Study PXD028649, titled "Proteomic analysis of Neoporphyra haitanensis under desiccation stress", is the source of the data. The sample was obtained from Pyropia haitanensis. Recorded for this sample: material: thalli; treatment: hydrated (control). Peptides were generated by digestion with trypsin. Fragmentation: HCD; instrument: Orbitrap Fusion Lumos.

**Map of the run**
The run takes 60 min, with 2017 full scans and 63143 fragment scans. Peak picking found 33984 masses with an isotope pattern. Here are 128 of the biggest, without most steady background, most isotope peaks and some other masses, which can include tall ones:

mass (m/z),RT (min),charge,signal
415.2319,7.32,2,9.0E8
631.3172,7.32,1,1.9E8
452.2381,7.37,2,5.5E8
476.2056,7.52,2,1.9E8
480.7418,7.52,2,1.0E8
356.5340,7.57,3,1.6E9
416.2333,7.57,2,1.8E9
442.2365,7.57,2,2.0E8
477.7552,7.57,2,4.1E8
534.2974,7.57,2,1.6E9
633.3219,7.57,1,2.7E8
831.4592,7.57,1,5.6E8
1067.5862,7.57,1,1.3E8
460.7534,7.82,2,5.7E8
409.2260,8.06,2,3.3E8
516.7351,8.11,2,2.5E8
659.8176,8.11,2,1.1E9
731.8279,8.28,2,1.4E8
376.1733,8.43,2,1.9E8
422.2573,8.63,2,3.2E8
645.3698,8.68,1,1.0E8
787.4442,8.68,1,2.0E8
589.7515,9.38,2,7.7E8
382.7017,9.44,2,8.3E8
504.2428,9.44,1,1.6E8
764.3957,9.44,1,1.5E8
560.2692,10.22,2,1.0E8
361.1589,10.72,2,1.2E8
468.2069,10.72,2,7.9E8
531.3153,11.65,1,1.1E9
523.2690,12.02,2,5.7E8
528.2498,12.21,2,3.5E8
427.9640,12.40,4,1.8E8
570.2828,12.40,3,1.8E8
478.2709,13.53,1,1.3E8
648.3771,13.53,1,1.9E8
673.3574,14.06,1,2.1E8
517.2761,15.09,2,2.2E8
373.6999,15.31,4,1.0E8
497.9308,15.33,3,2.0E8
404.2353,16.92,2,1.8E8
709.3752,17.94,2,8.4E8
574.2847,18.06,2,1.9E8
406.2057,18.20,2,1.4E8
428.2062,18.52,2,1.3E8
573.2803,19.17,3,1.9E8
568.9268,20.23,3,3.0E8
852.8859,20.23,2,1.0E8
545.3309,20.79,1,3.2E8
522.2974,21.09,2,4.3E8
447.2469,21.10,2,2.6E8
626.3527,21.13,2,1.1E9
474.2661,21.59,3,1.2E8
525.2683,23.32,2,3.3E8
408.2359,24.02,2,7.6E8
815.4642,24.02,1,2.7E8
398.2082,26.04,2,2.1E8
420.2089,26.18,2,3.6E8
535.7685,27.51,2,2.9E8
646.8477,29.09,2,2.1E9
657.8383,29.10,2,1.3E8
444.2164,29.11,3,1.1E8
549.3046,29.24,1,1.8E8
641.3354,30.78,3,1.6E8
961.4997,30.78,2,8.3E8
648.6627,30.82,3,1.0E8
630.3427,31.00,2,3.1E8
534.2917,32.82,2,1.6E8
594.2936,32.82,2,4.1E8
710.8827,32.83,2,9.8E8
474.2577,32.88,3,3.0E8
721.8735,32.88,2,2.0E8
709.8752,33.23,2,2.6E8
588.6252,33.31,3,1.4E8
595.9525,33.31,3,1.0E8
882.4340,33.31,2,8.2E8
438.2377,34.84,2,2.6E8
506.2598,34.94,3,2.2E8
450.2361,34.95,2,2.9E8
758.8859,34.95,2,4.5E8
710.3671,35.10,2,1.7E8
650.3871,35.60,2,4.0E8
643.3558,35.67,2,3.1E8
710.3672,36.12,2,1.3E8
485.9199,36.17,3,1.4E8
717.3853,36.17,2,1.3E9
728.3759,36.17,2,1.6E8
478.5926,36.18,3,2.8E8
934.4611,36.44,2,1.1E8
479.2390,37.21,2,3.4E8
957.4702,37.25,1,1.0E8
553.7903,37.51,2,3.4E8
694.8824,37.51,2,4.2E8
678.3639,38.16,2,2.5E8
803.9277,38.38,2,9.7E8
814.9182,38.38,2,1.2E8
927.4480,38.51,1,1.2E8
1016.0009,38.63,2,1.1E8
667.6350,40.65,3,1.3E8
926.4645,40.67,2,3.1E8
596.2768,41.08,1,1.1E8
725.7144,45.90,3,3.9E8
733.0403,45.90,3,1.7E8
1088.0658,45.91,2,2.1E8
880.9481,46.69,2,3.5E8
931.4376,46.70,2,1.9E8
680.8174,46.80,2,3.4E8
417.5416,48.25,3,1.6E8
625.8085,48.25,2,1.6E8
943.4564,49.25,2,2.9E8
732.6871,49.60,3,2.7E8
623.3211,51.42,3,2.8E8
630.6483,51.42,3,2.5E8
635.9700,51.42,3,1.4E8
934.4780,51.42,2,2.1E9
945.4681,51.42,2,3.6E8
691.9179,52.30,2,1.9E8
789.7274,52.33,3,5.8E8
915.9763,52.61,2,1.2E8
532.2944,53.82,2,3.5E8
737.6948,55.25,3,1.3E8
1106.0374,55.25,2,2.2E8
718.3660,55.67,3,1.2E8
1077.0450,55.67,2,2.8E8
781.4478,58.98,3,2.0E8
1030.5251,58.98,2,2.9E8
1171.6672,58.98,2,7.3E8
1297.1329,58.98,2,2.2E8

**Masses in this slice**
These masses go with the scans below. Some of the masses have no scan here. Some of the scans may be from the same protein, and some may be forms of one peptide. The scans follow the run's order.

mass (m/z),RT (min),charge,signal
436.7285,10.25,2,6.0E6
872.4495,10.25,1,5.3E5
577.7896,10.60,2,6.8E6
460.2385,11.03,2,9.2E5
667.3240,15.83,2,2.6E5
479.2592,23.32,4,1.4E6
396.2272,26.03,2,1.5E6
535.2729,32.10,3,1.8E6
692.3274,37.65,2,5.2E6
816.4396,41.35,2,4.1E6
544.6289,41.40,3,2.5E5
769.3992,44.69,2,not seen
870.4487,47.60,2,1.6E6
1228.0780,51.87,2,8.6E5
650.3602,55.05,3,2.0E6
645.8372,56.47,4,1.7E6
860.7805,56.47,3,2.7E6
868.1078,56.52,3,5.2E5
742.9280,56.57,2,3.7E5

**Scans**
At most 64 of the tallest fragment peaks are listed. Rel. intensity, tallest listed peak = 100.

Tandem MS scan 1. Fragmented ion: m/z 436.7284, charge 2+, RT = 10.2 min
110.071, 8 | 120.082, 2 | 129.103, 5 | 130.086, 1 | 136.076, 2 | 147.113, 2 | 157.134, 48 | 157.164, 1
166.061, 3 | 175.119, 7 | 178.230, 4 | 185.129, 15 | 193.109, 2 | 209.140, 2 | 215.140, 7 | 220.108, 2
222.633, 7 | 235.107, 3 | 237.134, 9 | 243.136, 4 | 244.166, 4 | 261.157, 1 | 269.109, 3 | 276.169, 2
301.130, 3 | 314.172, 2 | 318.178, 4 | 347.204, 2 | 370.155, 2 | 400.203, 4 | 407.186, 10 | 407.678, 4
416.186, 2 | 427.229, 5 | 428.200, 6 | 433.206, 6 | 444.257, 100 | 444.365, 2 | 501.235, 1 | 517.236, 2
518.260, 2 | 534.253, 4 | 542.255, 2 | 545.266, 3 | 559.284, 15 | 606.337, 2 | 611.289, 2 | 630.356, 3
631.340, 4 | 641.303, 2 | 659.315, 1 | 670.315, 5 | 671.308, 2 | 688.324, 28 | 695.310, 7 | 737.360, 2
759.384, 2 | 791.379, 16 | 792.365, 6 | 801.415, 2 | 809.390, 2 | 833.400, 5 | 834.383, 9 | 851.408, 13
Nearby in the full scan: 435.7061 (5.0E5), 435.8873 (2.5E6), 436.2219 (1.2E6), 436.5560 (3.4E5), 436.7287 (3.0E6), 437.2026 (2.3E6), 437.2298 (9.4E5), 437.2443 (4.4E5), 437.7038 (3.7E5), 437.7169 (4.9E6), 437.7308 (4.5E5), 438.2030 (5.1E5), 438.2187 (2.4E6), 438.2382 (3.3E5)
Annotation:
mz,ion
175.119,y(1)
276.169,y(2)
347.204,y(3)
444.257,y(4)
222.633,y(4)^2
559.284,y(5)
688.324,y(6)
801.415,y(7)
185.129,b(2)
314.172,b(3)
427.229,y(4)-NH3
542.255,y(5)-NH3
670.315,y(6)-H2O
671.308,y(6)-NH3
157.134,a(2)
215.140,LE-CO internal
243.136,LE internal
Peptide: ALEDPATR - secure, 99%

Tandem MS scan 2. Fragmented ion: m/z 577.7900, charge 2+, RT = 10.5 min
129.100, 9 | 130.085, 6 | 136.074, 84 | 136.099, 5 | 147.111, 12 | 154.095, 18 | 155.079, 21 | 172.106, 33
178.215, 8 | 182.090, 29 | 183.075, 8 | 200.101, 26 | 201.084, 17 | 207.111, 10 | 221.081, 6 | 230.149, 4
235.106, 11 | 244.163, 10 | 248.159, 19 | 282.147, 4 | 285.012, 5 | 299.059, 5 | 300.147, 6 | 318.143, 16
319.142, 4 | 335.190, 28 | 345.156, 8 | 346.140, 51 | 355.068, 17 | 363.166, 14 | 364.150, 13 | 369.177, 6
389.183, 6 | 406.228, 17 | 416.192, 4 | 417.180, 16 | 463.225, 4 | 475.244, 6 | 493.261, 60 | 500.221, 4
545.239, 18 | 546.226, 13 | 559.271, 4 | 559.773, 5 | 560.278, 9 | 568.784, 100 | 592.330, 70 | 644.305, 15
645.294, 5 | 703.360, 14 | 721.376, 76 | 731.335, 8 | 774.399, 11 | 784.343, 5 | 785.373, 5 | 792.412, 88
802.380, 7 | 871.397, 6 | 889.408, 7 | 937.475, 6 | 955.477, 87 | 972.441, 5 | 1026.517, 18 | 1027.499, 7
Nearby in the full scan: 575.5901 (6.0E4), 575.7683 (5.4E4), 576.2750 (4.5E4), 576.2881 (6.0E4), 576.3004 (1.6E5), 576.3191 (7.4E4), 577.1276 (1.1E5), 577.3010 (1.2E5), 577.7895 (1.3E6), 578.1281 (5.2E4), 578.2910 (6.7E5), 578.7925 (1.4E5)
Annotation:
mz,ion
147.111,y(1)
248.159,y(2)
335.190,y(3)
406.228,y(4)
493.261,y(5)
592.330,y(6)
721.376,y(7)
792.412,y(8)
955.477,y(9)
1026.517,y(10)
200.101,b(2)
363.166,b(3)
130.085,y(1)-NH3
230.149,y(2)-H2O
475.244,y(5)-H2O
703.360,y(7)-H2O
774.399,y(8)-H2O
937.475,y(9)-H2O
182.090,b(2)-H2O
183.075,b(2)-NH3
345.156,b(3)-H2O
346.140,b(3)-NH3
416.192,b(4)-H2O
417.180,b(4)-NH3
545.239,b(5)-H2O
546.226,b(5)-NH3
644.305,b(6)-H2O
645.294,b(6)-NH3
731.335,b(7)-H2O
802.380,b(8)-H2O
889.408,b(9)-H2O
172.106,a(2)
568.784,precursor-H2O^2
207.111,AY-CO internal
235.106,AY internal
364.150,YAE internal
136.074,immonium Y
Peptide: QAYAEVSASTK - secure, 99%

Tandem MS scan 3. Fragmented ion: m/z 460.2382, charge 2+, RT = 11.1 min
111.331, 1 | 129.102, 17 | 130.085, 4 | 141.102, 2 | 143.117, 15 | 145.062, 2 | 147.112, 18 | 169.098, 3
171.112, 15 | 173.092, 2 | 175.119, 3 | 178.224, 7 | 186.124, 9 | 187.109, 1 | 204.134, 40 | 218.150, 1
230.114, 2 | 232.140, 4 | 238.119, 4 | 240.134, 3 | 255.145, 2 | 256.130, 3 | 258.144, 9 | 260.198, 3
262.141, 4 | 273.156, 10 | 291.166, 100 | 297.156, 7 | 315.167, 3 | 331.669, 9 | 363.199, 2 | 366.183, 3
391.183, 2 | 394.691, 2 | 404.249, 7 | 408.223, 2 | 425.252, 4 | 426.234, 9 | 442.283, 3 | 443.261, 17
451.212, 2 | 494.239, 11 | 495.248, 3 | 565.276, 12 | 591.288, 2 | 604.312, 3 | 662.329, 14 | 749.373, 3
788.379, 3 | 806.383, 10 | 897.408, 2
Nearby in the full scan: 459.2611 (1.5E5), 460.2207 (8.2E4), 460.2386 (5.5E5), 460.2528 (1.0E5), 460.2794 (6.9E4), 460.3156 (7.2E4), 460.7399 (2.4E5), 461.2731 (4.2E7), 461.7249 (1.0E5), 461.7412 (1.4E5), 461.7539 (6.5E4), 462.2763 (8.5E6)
Annotation:
mz,ion
175.119,y(1)
363.199,y(3)
494.239,y(4)
565.276,y(5)
662.329,y(6)
331.669,y(6)^2
806.383,y(8)
171.112,b(2)
258.144,b(3)
426.234,b(5)
366.183,y(7)-H2O^2
788.379,y(8)-H2O
394.691,y(8)-H2O^2
240.134,b(3)-H2O
408.223,b(5)-H2O
143.117,a(2)
238.119,SPA-H2O internal
256.130,SPA internal
Peptide: LGSPAMTSR - secure, 99%

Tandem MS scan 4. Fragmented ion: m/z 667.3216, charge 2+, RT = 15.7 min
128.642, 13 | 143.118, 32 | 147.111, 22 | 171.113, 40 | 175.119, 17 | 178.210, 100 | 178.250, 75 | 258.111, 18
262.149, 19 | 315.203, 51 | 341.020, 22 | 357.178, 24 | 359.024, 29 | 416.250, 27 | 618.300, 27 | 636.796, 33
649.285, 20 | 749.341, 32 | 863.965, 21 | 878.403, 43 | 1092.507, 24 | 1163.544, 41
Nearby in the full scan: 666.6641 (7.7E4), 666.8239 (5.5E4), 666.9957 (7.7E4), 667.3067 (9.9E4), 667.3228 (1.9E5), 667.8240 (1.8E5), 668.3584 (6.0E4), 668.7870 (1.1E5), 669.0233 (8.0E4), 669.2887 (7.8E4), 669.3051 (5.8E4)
Annotation:
mz,ion
147.111,y(1)
315.203,y(3)
416.250,y(4)
618.300,y(6)
749.341,y(7)
878.403,y(8)
1092.507,y(10)
1163.544,y(11)
171.113,b(2)
357.178,b(4)
143.118,a(2)
258.111,AAD internal
Peptide: VAADVEMSDTPAK - secure, 99%

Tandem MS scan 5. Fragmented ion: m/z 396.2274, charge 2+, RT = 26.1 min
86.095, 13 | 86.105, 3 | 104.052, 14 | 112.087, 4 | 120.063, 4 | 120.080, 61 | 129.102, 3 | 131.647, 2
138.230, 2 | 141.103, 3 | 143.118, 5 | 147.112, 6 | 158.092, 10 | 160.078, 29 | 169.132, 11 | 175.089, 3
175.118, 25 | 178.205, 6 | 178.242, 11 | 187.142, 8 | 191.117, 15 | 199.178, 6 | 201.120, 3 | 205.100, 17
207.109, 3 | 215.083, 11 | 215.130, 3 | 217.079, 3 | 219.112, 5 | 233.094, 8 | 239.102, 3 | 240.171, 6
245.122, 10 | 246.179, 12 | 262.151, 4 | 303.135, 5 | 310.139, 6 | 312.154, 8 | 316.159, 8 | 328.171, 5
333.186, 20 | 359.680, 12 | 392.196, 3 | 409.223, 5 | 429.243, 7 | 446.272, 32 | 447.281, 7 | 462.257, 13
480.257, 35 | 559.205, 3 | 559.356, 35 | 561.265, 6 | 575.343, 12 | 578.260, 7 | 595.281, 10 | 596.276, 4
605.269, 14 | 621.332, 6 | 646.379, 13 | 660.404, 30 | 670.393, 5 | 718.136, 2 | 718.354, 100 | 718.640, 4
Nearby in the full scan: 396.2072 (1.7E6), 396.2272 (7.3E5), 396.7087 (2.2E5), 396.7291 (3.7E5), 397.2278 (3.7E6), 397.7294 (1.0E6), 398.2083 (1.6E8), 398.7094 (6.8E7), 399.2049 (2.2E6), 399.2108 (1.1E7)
Annotation:
mz,ion
175.118,y(1)
333.186,y(3)
446.272,y(4)
559.356,y(5)
660.404,y(6)
233.094,b(2)
158.092,y(1)-NH3
316.159,y(3)-NH3
429.243,y(4)-NH3
215.130,y(4)-NH3^2
215.083,b(2)-H2O
328.171,b(3)-H2O
205.100,a(2)
86.095,immonium L/I
104.052,immonium M
112.087,immonium R-NH3
Peptide: MTLLGTR - secure, 98%

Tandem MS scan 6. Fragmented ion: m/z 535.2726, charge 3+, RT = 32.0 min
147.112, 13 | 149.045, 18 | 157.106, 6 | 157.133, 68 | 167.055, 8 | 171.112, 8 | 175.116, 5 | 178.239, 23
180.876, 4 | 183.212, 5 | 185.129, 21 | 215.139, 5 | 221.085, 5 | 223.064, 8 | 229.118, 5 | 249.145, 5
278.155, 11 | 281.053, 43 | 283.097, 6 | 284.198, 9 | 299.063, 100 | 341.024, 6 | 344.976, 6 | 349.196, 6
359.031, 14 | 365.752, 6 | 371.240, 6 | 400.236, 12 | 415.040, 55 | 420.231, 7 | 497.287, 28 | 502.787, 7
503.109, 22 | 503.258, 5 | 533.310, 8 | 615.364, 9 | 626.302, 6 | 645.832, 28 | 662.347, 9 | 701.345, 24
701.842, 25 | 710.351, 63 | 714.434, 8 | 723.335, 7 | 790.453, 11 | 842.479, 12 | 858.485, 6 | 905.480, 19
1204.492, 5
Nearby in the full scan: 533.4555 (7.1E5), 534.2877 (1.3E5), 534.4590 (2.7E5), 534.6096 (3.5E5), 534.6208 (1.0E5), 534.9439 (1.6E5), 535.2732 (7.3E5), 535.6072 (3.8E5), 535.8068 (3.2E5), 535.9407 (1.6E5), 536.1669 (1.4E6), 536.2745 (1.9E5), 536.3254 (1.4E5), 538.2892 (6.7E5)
Annotation:
mz,ion
147.112,y(1)
278.155,y(2)
349.196,y(3)
420.231,y(4)
533.310,y(5)
662.347,y(6)
790.453,y(7)
905.480,y(8)
645.832,y(12)^2
710.351,y(13)^2
185.129,b(2)
701.345,y(13)-H2O^2
701.842,y(13)-NH3^2
157.133,a(2)
Peptide: ALEGNDVDKELAAMK - secure, 99%

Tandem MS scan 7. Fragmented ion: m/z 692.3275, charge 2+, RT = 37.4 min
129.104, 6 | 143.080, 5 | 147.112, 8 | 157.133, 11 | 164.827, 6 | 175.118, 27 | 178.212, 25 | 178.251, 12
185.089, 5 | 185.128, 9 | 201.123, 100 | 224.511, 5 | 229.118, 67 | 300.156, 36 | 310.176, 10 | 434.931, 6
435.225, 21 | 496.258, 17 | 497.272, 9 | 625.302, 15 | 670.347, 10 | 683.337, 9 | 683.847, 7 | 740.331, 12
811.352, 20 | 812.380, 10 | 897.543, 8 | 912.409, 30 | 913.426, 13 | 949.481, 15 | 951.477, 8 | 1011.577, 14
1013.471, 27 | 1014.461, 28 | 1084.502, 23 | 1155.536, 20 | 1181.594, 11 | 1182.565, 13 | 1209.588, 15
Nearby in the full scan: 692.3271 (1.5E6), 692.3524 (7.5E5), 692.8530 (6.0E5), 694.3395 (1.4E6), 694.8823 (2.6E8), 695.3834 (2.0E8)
Annotation:
mz,ion
147.112,y(1)
310.176,y(2)
496.258,y(3)
625.302,y(4)
740.331,y(5)
811.352,y(6)
912.409,y(7)
1013.471,y(8)
1084.502,y(9)
1155.536,y(10)
229.118,b(2)
300.156,b(3)
129.104,y(1)-H2O
201.123,a(2)
143.080,AA internal
157.133,LA-CO internal
185.128,LA internal
Peptide: DLAATTADEWYK - secure, 99%

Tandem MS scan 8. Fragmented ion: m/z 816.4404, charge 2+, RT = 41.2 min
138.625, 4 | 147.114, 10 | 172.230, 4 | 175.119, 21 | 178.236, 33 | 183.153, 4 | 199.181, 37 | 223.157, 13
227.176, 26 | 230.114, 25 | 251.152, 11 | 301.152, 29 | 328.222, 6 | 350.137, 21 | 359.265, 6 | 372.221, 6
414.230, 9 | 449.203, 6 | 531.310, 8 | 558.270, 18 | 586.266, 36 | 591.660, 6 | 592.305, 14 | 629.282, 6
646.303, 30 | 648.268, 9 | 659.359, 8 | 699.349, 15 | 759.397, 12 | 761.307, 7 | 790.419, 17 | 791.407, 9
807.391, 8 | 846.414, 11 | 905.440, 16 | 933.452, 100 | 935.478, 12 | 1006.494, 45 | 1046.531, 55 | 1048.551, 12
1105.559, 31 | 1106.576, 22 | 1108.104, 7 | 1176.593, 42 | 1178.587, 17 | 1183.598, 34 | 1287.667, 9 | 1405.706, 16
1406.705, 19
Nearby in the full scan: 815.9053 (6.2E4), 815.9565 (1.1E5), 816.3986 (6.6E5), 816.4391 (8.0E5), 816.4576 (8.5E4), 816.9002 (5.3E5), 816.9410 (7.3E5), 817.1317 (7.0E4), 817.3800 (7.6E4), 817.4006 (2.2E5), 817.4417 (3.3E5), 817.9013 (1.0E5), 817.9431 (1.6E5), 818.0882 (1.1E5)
Annotation:
mz,ion
147.114,y(1)
359.265,y(3)
531.310,y(5)
790.419,y(7)
905.440,y(8)
1006.494,y(9)
1105.559,y(10)
1176.593,y(11)
1405.706,y(13)
227.176,b(2)
328.222,b(3)
199.181,a(2)
301.152,TQA internal
1406.705,y(13)+i
Peptide: IITQAVTDMQGDLVK - secure, 99%

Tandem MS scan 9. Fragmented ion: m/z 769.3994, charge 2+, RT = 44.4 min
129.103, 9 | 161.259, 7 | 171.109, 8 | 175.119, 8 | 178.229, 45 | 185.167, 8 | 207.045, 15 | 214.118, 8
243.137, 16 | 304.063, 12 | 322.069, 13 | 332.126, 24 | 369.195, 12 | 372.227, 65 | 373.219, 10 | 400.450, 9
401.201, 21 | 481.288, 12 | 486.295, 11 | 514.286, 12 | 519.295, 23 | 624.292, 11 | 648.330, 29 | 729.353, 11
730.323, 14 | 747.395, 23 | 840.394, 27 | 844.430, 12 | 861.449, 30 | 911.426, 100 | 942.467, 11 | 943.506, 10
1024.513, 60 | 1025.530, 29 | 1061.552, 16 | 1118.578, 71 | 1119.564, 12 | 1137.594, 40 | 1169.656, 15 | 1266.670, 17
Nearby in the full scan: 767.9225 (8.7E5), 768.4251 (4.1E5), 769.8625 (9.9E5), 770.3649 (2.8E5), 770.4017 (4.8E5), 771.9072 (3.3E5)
Annotation:
mz,ion
175.119,y(1)
840.394,y(7)
911.426,y(8)
1024.513,y(9)
1137.594,y(10)
401.201,b(4)
514.286,b(5)
1119.564,y(10)-H2O
486.295,a(5)
Peptide: TGIELIASENFTSR - probable, 90%

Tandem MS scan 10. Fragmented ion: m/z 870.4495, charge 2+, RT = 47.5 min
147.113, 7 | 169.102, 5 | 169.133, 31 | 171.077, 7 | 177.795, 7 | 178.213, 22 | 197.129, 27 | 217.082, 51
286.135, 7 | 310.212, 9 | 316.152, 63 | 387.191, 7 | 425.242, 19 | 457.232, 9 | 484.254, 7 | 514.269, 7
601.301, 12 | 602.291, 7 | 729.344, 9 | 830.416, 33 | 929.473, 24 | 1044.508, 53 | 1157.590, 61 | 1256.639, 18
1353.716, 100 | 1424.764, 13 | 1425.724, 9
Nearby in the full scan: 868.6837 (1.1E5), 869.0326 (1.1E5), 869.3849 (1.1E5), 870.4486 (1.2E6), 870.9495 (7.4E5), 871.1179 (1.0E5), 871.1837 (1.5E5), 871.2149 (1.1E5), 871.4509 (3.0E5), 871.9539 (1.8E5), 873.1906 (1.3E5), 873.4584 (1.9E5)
Annotation:
mz,ion
147.113,y(1)
514.269,y(4)
601.301,y(5)
729.344,y(6)
830.416,y(7)
929.473,y(8)
1044.508,y(9)
1157.590,y(10)
1256.639,y(11)
1353.716,y(12)
1424.764,y(13)
217.082,b(2)
316.152,b(3)
387.191,b(4)
169.133,PV-CO internal
197.129,PV internal
310.212,PVI internal
425.242,PVID internal
Peptide: TDVAPVIDVTQSGYFK - secure, 99%

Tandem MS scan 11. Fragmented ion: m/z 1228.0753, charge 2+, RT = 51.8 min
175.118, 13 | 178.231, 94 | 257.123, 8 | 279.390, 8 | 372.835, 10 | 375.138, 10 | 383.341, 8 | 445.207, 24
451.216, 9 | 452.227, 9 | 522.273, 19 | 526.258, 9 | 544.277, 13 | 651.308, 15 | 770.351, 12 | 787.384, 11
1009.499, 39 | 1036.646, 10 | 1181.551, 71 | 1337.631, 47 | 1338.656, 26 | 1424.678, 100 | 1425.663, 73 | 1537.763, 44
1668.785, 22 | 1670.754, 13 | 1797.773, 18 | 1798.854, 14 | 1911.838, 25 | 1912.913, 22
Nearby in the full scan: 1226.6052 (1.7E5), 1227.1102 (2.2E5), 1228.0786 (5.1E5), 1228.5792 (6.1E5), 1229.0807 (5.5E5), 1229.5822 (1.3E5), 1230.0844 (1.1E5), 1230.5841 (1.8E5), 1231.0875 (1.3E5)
Annotation:
mz,ion
175.118,y(1)
522.273,y(4)
651.308,y(5)
1009.499,y(9)
1181.551,y(11)
1337.631,y(13)
1424.678,y(14)
1537.763,y(15)
1668.785,y(16)
1911.838,y(18)
445.207,b(4)
544.277,b(5)
526.258,b(5)-H2O
375.138,N[Deamidated]QM internal
Peptide: TSQQVN[Deamidated]QMISGVGDSSALEAFER - favoured, 70%; TSQQVNQ[Deamidated]MISGVGDSSALEAFER - outside chance, 15%

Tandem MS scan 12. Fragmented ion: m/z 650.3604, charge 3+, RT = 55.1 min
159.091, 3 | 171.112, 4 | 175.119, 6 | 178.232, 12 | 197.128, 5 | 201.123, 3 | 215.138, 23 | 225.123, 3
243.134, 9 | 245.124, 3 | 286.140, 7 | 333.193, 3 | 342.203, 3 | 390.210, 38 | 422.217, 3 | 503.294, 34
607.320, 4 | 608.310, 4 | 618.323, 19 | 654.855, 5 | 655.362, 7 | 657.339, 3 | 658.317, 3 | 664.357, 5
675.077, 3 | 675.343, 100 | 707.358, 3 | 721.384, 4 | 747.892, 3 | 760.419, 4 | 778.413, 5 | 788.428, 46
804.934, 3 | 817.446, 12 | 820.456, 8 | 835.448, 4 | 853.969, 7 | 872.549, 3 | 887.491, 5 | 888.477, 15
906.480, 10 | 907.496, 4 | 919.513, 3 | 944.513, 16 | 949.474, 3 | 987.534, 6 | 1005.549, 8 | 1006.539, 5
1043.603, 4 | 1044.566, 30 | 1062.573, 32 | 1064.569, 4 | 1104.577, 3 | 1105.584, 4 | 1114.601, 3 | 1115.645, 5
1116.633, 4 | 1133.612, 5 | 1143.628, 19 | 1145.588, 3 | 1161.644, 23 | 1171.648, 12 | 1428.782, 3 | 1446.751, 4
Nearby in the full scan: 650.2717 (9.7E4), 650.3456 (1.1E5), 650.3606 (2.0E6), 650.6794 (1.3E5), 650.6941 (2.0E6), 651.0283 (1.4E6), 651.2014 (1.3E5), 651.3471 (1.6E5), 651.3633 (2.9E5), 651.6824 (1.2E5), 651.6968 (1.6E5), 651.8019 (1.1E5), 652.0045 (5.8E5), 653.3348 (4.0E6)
Annotation:
mz,ion
175.119,y(1)
333.193,y(3)
390.210,y(4)
503.294,y(5)
618.323,y(6)
675.343,y(7)
788.428,y(8)
887.491,y(9)
944.513,y(10)
1043.603,y(11)
1171.648,y(13)
654.855,y(14)^2
747.892,y(15)^2
853.969,y(17)^2
243.134,b(2)
342.203,b(3)
778.413,b(6)
835.448,b(7)
906.480,b(8)
1005.549,b(9)
1062.573,b(10)
1161.644,b(11)
1446.751,b(14)
245.124,y(2)-NH3
657.339,y(7)-H2O
658.317,y(7)-NH3
225.123,b(2)-H2O
760.419,b(6)-H2O
817.446,b(7)-H2O
888.477,b(8)-H2O
987.534,b(9)-H2O
1044.566,b(10)-H2O
1143.628,b(11)-H2O
1428.782,b(14)-H2O
215.138,a(2)
171.112,AV internal
286.140,LGD internal
159.091,immonium W
655.362,y(14)^2+i
Peptide: ELVLWHGAVGVLGDIGASR - secure, 99%

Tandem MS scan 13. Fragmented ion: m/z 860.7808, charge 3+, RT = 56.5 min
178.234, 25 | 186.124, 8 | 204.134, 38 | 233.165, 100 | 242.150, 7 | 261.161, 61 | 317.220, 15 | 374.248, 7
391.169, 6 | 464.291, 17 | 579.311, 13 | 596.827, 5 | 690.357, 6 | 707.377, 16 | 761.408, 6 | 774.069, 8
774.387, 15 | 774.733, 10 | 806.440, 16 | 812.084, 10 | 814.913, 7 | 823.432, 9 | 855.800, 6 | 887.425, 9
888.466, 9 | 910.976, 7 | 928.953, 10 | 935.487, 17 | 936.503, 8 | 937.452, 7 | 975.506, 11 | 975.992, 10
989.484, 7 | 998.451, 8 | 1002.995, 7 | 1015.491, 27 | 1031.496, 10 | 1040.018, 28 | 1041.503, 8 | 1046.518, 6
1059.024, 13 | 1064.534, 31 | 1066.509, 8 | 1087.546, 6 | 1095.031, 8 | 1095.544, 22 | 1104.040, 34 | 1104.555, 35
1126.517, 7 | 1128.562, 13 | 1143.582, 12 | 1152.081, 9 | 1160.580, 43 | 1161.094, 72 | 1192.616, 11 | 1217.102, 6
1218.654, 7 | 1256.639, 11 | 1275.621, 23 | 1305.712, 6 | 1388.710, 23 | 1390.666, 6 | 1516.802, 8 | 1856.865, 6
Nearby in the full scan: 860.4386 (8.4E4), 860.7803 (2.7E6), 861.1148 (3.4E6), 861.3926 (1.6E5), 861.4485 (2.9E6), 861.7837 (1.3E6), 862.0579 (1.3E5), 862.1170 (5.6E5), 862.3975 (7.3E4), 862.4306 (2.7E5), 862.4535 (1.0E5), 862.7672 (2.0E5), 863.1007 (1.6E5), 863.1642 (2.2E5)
Annotation:
mz,ion
204.134,y(2)
317.220,y(3)
464.291,y(4)
579.311,y(5)
707.377,y(6)
806.440,y(7)
935.487,y(8)
1064.534,y(9)
1192.616,y(10)
1305.712,y(11)
910.976,y(15)^2
975.506,y(16)^2
1040.018,y(17)^2
1104.040,y(18)^2
1160.580,y(19)^2
261.161,b(2)
374.248,b(3)
1275.621,b(10)
1388.710,b(11)
1516.802,b(12)
823.432,b(13)^2
1059.024,b(17)^2
186.124,y(2)-H2O
690.357,y(6)-NH3
1046.518,y(9)-H2O
1031.496,y(17)-NH3^2
1095.031,y(18)-H2O^2
1095.544,y(18)-NH3^2
1152.081,y(19)-NH3^2
1128.562,b(9)-H2O
814.913,b(13)-NH3^2
928.953,b(15)-NH3^2
233.165,a(2)
242.150,LQ internal
Peptide: FLLQEETREELKEEVQDFLGK - secure, 99%

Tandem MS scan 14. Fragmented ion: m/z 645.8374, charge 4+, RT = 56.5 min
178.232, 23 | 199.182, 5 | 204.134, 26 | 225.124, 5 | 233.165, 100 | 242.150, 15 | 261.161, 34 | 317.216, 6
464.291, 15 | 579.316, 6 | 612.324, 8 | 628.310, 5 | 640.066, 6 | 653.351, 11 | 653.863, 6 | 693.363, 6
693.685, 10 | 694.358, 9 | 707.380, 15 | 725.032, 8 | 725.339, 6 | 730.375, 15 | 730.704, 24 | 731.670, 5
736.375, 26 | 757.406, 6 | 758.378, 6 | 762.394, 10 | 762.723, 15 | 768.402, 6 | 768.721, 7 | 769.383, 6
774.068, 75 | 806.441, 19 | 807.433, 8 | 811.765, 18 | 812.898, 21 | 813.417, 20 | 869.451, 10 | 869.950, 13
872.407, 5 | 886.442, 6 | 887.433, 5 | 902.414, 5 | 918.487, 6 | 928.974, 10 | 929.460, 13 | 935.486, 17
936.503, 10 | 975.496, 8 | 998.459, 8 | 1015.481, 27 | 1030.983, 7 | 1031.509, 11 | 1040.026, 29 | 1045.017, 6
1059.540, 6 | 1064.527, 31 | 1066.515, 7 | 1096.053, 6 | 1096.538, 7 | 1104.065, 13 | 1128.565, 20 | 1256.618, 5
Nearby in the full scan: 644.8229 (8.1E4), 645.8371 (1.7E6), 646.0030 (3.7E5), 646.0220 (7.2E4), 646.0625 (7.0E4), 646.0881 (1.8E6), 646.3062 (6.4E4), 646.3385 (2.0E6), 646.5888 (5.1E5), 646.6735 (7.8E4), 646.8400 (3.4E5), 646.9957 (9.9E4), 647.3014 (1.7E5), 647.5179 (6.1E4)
The same neutral mass as scan 13, at another charge and at about the same time. The peaks in common include that scan's y(5), y(6), y(7), y(8), y(9), y(16)^2, y(17)^2 and y(18)^2.
Annotation:
mz,ion
204.134,y(2)
317.216,y(3)
464.291,y(4)
579.316,y(5)
707.380,y(6)
806.441,y(7)
935.486,y(8)
1064.527,y(9)
653.351,y(11)^2
975.496,y(16)^2
1040.026,y(17)^2
693.685,y(17)^3
1104.065,y(18)^2
736.375,y(18)^3
774.068,y(19)^3
811.765,y(20)^3
261.161,b(2)
1031.509,y(17)-NH3^2
1128.565,b(9)-H2O
928.974,b(15)-NH3^2
233.165,a(2)
242.150,LQ internal
Peptide: FLLQEETREELKEEVQDFLGK - secure, 99%

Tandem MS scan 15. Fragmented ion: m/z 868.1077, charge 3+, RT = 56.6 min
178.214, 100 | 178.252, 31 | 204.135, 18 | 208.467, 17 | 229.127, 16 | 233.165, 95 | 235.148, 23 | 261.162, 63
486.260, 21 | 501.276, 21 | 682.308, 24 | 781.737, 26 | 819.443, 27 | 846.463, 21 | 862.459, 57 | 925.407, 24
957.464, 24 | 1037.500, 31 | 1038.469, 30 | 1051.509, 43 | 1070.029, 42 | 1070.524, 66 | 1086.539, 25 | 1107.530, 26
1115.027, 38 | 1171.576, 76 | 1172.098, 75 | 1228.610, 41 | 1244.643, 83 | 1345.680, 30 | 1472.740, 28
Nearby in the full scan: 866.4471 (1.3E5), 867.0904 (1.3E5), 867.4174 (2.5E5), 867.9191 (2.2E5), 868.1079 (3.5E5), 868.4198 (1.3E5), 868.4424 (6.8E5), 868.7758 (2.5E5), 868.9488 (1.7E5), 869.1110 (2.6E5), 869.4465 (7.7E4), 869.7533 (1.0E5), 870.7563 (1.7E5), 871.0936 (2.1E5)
Annotation:
mz,ion
204.135,y(2)
957.464,y(8)
1115.027,y(18)^2
1171.576,y(19)^2
261.162,b(2)
1070.029,b(17)^2
1228.610,b(20)^2
233.165,a(2)
1070.524,b(17)^2+i
Peptide: FLLQEETREELKEEVQDFLGK with a sodium ion in place of a proton (+21.982 Da); the site is not settled - uncertain, 40%

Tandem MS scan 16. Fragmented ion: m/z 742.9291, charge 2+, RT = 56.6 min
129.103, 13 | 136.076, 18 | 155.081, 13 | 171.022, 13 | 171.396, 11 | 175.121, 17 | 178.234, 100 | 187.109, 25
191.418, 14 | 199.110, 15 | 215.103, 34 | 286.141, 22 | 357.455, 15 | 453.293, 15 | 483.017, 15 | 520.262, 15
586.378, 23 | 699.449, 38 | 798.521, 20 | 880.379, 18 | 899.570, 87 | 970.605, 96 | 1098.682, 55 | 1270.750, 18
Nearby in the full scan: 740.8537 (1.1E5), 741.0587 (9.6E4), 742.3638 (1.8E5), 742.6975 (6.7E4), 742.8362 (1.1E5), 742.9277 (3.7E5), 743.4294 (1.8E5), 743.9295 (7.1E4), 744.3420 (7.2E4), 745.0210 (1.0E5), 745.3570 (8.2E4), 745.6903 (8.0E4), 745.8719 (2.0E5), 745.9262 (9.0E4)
Annotation:
mz,ion
175.121,y(1)
699.449,y(6)
798.521,y(7)
899.570,y(8)
970.605,y(9)
1270.750,y(12)
215.103,b(2)
286.141,b(3)
187.109,a(2)
Peptide: DVATQATVLNALLR - secure, 99%

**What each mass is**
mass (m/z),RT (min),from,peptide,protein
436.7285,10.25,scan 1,ALEDPATR,Uncharacterized protein (A0ACC3CIG6)
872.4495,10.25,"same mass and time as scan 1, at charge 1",ALEDPATR,Uncharacterized protein (A0ACC3CIG6)
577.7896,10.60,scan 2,QAYAEVSASTK,Uncharacterized protein (A0ACC3C2R1)
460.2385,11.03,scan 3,LGSPAMTSR,Uncharacterized protein (A0ACC3BQ44)
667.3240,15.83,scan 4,VAADVEMSDTPAK,Uncharacterized protein (A0ACC3CEW9)
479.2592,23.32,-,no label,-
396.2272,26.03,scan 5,MTLLGTR,Uncharacterized protein (A0ACC3C2R1)
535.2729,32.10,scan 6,ALEGNDVDKELAAMK,Uncharacterized protein (A0ACC3C2R1)
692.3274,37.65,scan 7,DLAATTADEWYK,Uncharacterized protein (A0ACC3C2R1)
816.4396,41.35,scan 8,IITQAVTDMQGDLVK,Uncharacterized protein (A0ACC3C2R1)
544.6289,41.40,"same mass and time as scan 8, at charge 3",IITQAVTDMQGDLVK,Uncharacterized protein (A0ACC3C2R1)
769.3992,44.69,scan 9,TGIELIASENFTSR,Uncharacterized protein (A0ACC3BQ44)
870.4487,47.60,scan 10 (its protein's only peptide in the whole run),TDVAPVIDVTQSGYFK,Uncharacterized protein (A0ACC3BNK3) (rests on one peptide)
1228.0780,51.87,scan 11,TSQQVN[Deamidated]QMISGVGDSSALEAFER (uncertain),Uncharacterized protein (A0ACC3C2R1)
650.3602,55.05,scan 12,ELVLWHGAVGVLGDIGASR,Uncharacterized protein (A0ACC3C2R1)
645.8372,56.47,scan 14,FLLQEETREELKEEVQDFLGK,Uncharacterized protein (A0ACC3CIG6)
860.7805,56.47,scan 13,FLLQEETREELKEEVQDFLGK,Uncharacterized protein (A0ACC3CIG6)
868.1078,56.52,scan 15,FLLQEETREELKEEVQDFLGK with a sodium ion in place of a proton (+21.982 Da); the site is not settled (only a guess),"Uncharacterized protein (A0ACC3CIG6), if the peptide is right"
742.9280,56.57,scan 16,DVATQATVLNALLR,Uncharacterized protein (A0ACC3CEW9)

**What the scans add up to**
- Scans 1, 13 and 14: 2 peptides of Uncharacterized protein (I4F81_012434, A0ACC3CIG6, Pyropia yezoensis). These scans cover residues 51-58 and 170-190 of its 192 residues. Scan 15 may belong here too.
- Scans 2, 5, 6, 7, 8, 11 and 12: 7 peptides of Uncharacterized protein (I4F81_006798, A0ACC3C2R1, Pyropia yezoensis). These scans cover residues 147-165, 283-289, 319-333, 336-346, 353-364, 439-461 and 495-509 of its 542 residues.
- Scans 3 and 9: 2 peptides of Uncharacterized protein (I4F81_002660, A0ACC3BQ44, Pyropia yezoensis). These scans cover residues 101-114 and 453-461 of its 528 residues.
- Scans 4 and 16: 2 peptides of Uncharacterized protein (I4F81_011210, A0ACC3CEW9, Pyropia yezoensis). These scans cover residues 2-14 and 215-228 of its 511 residues.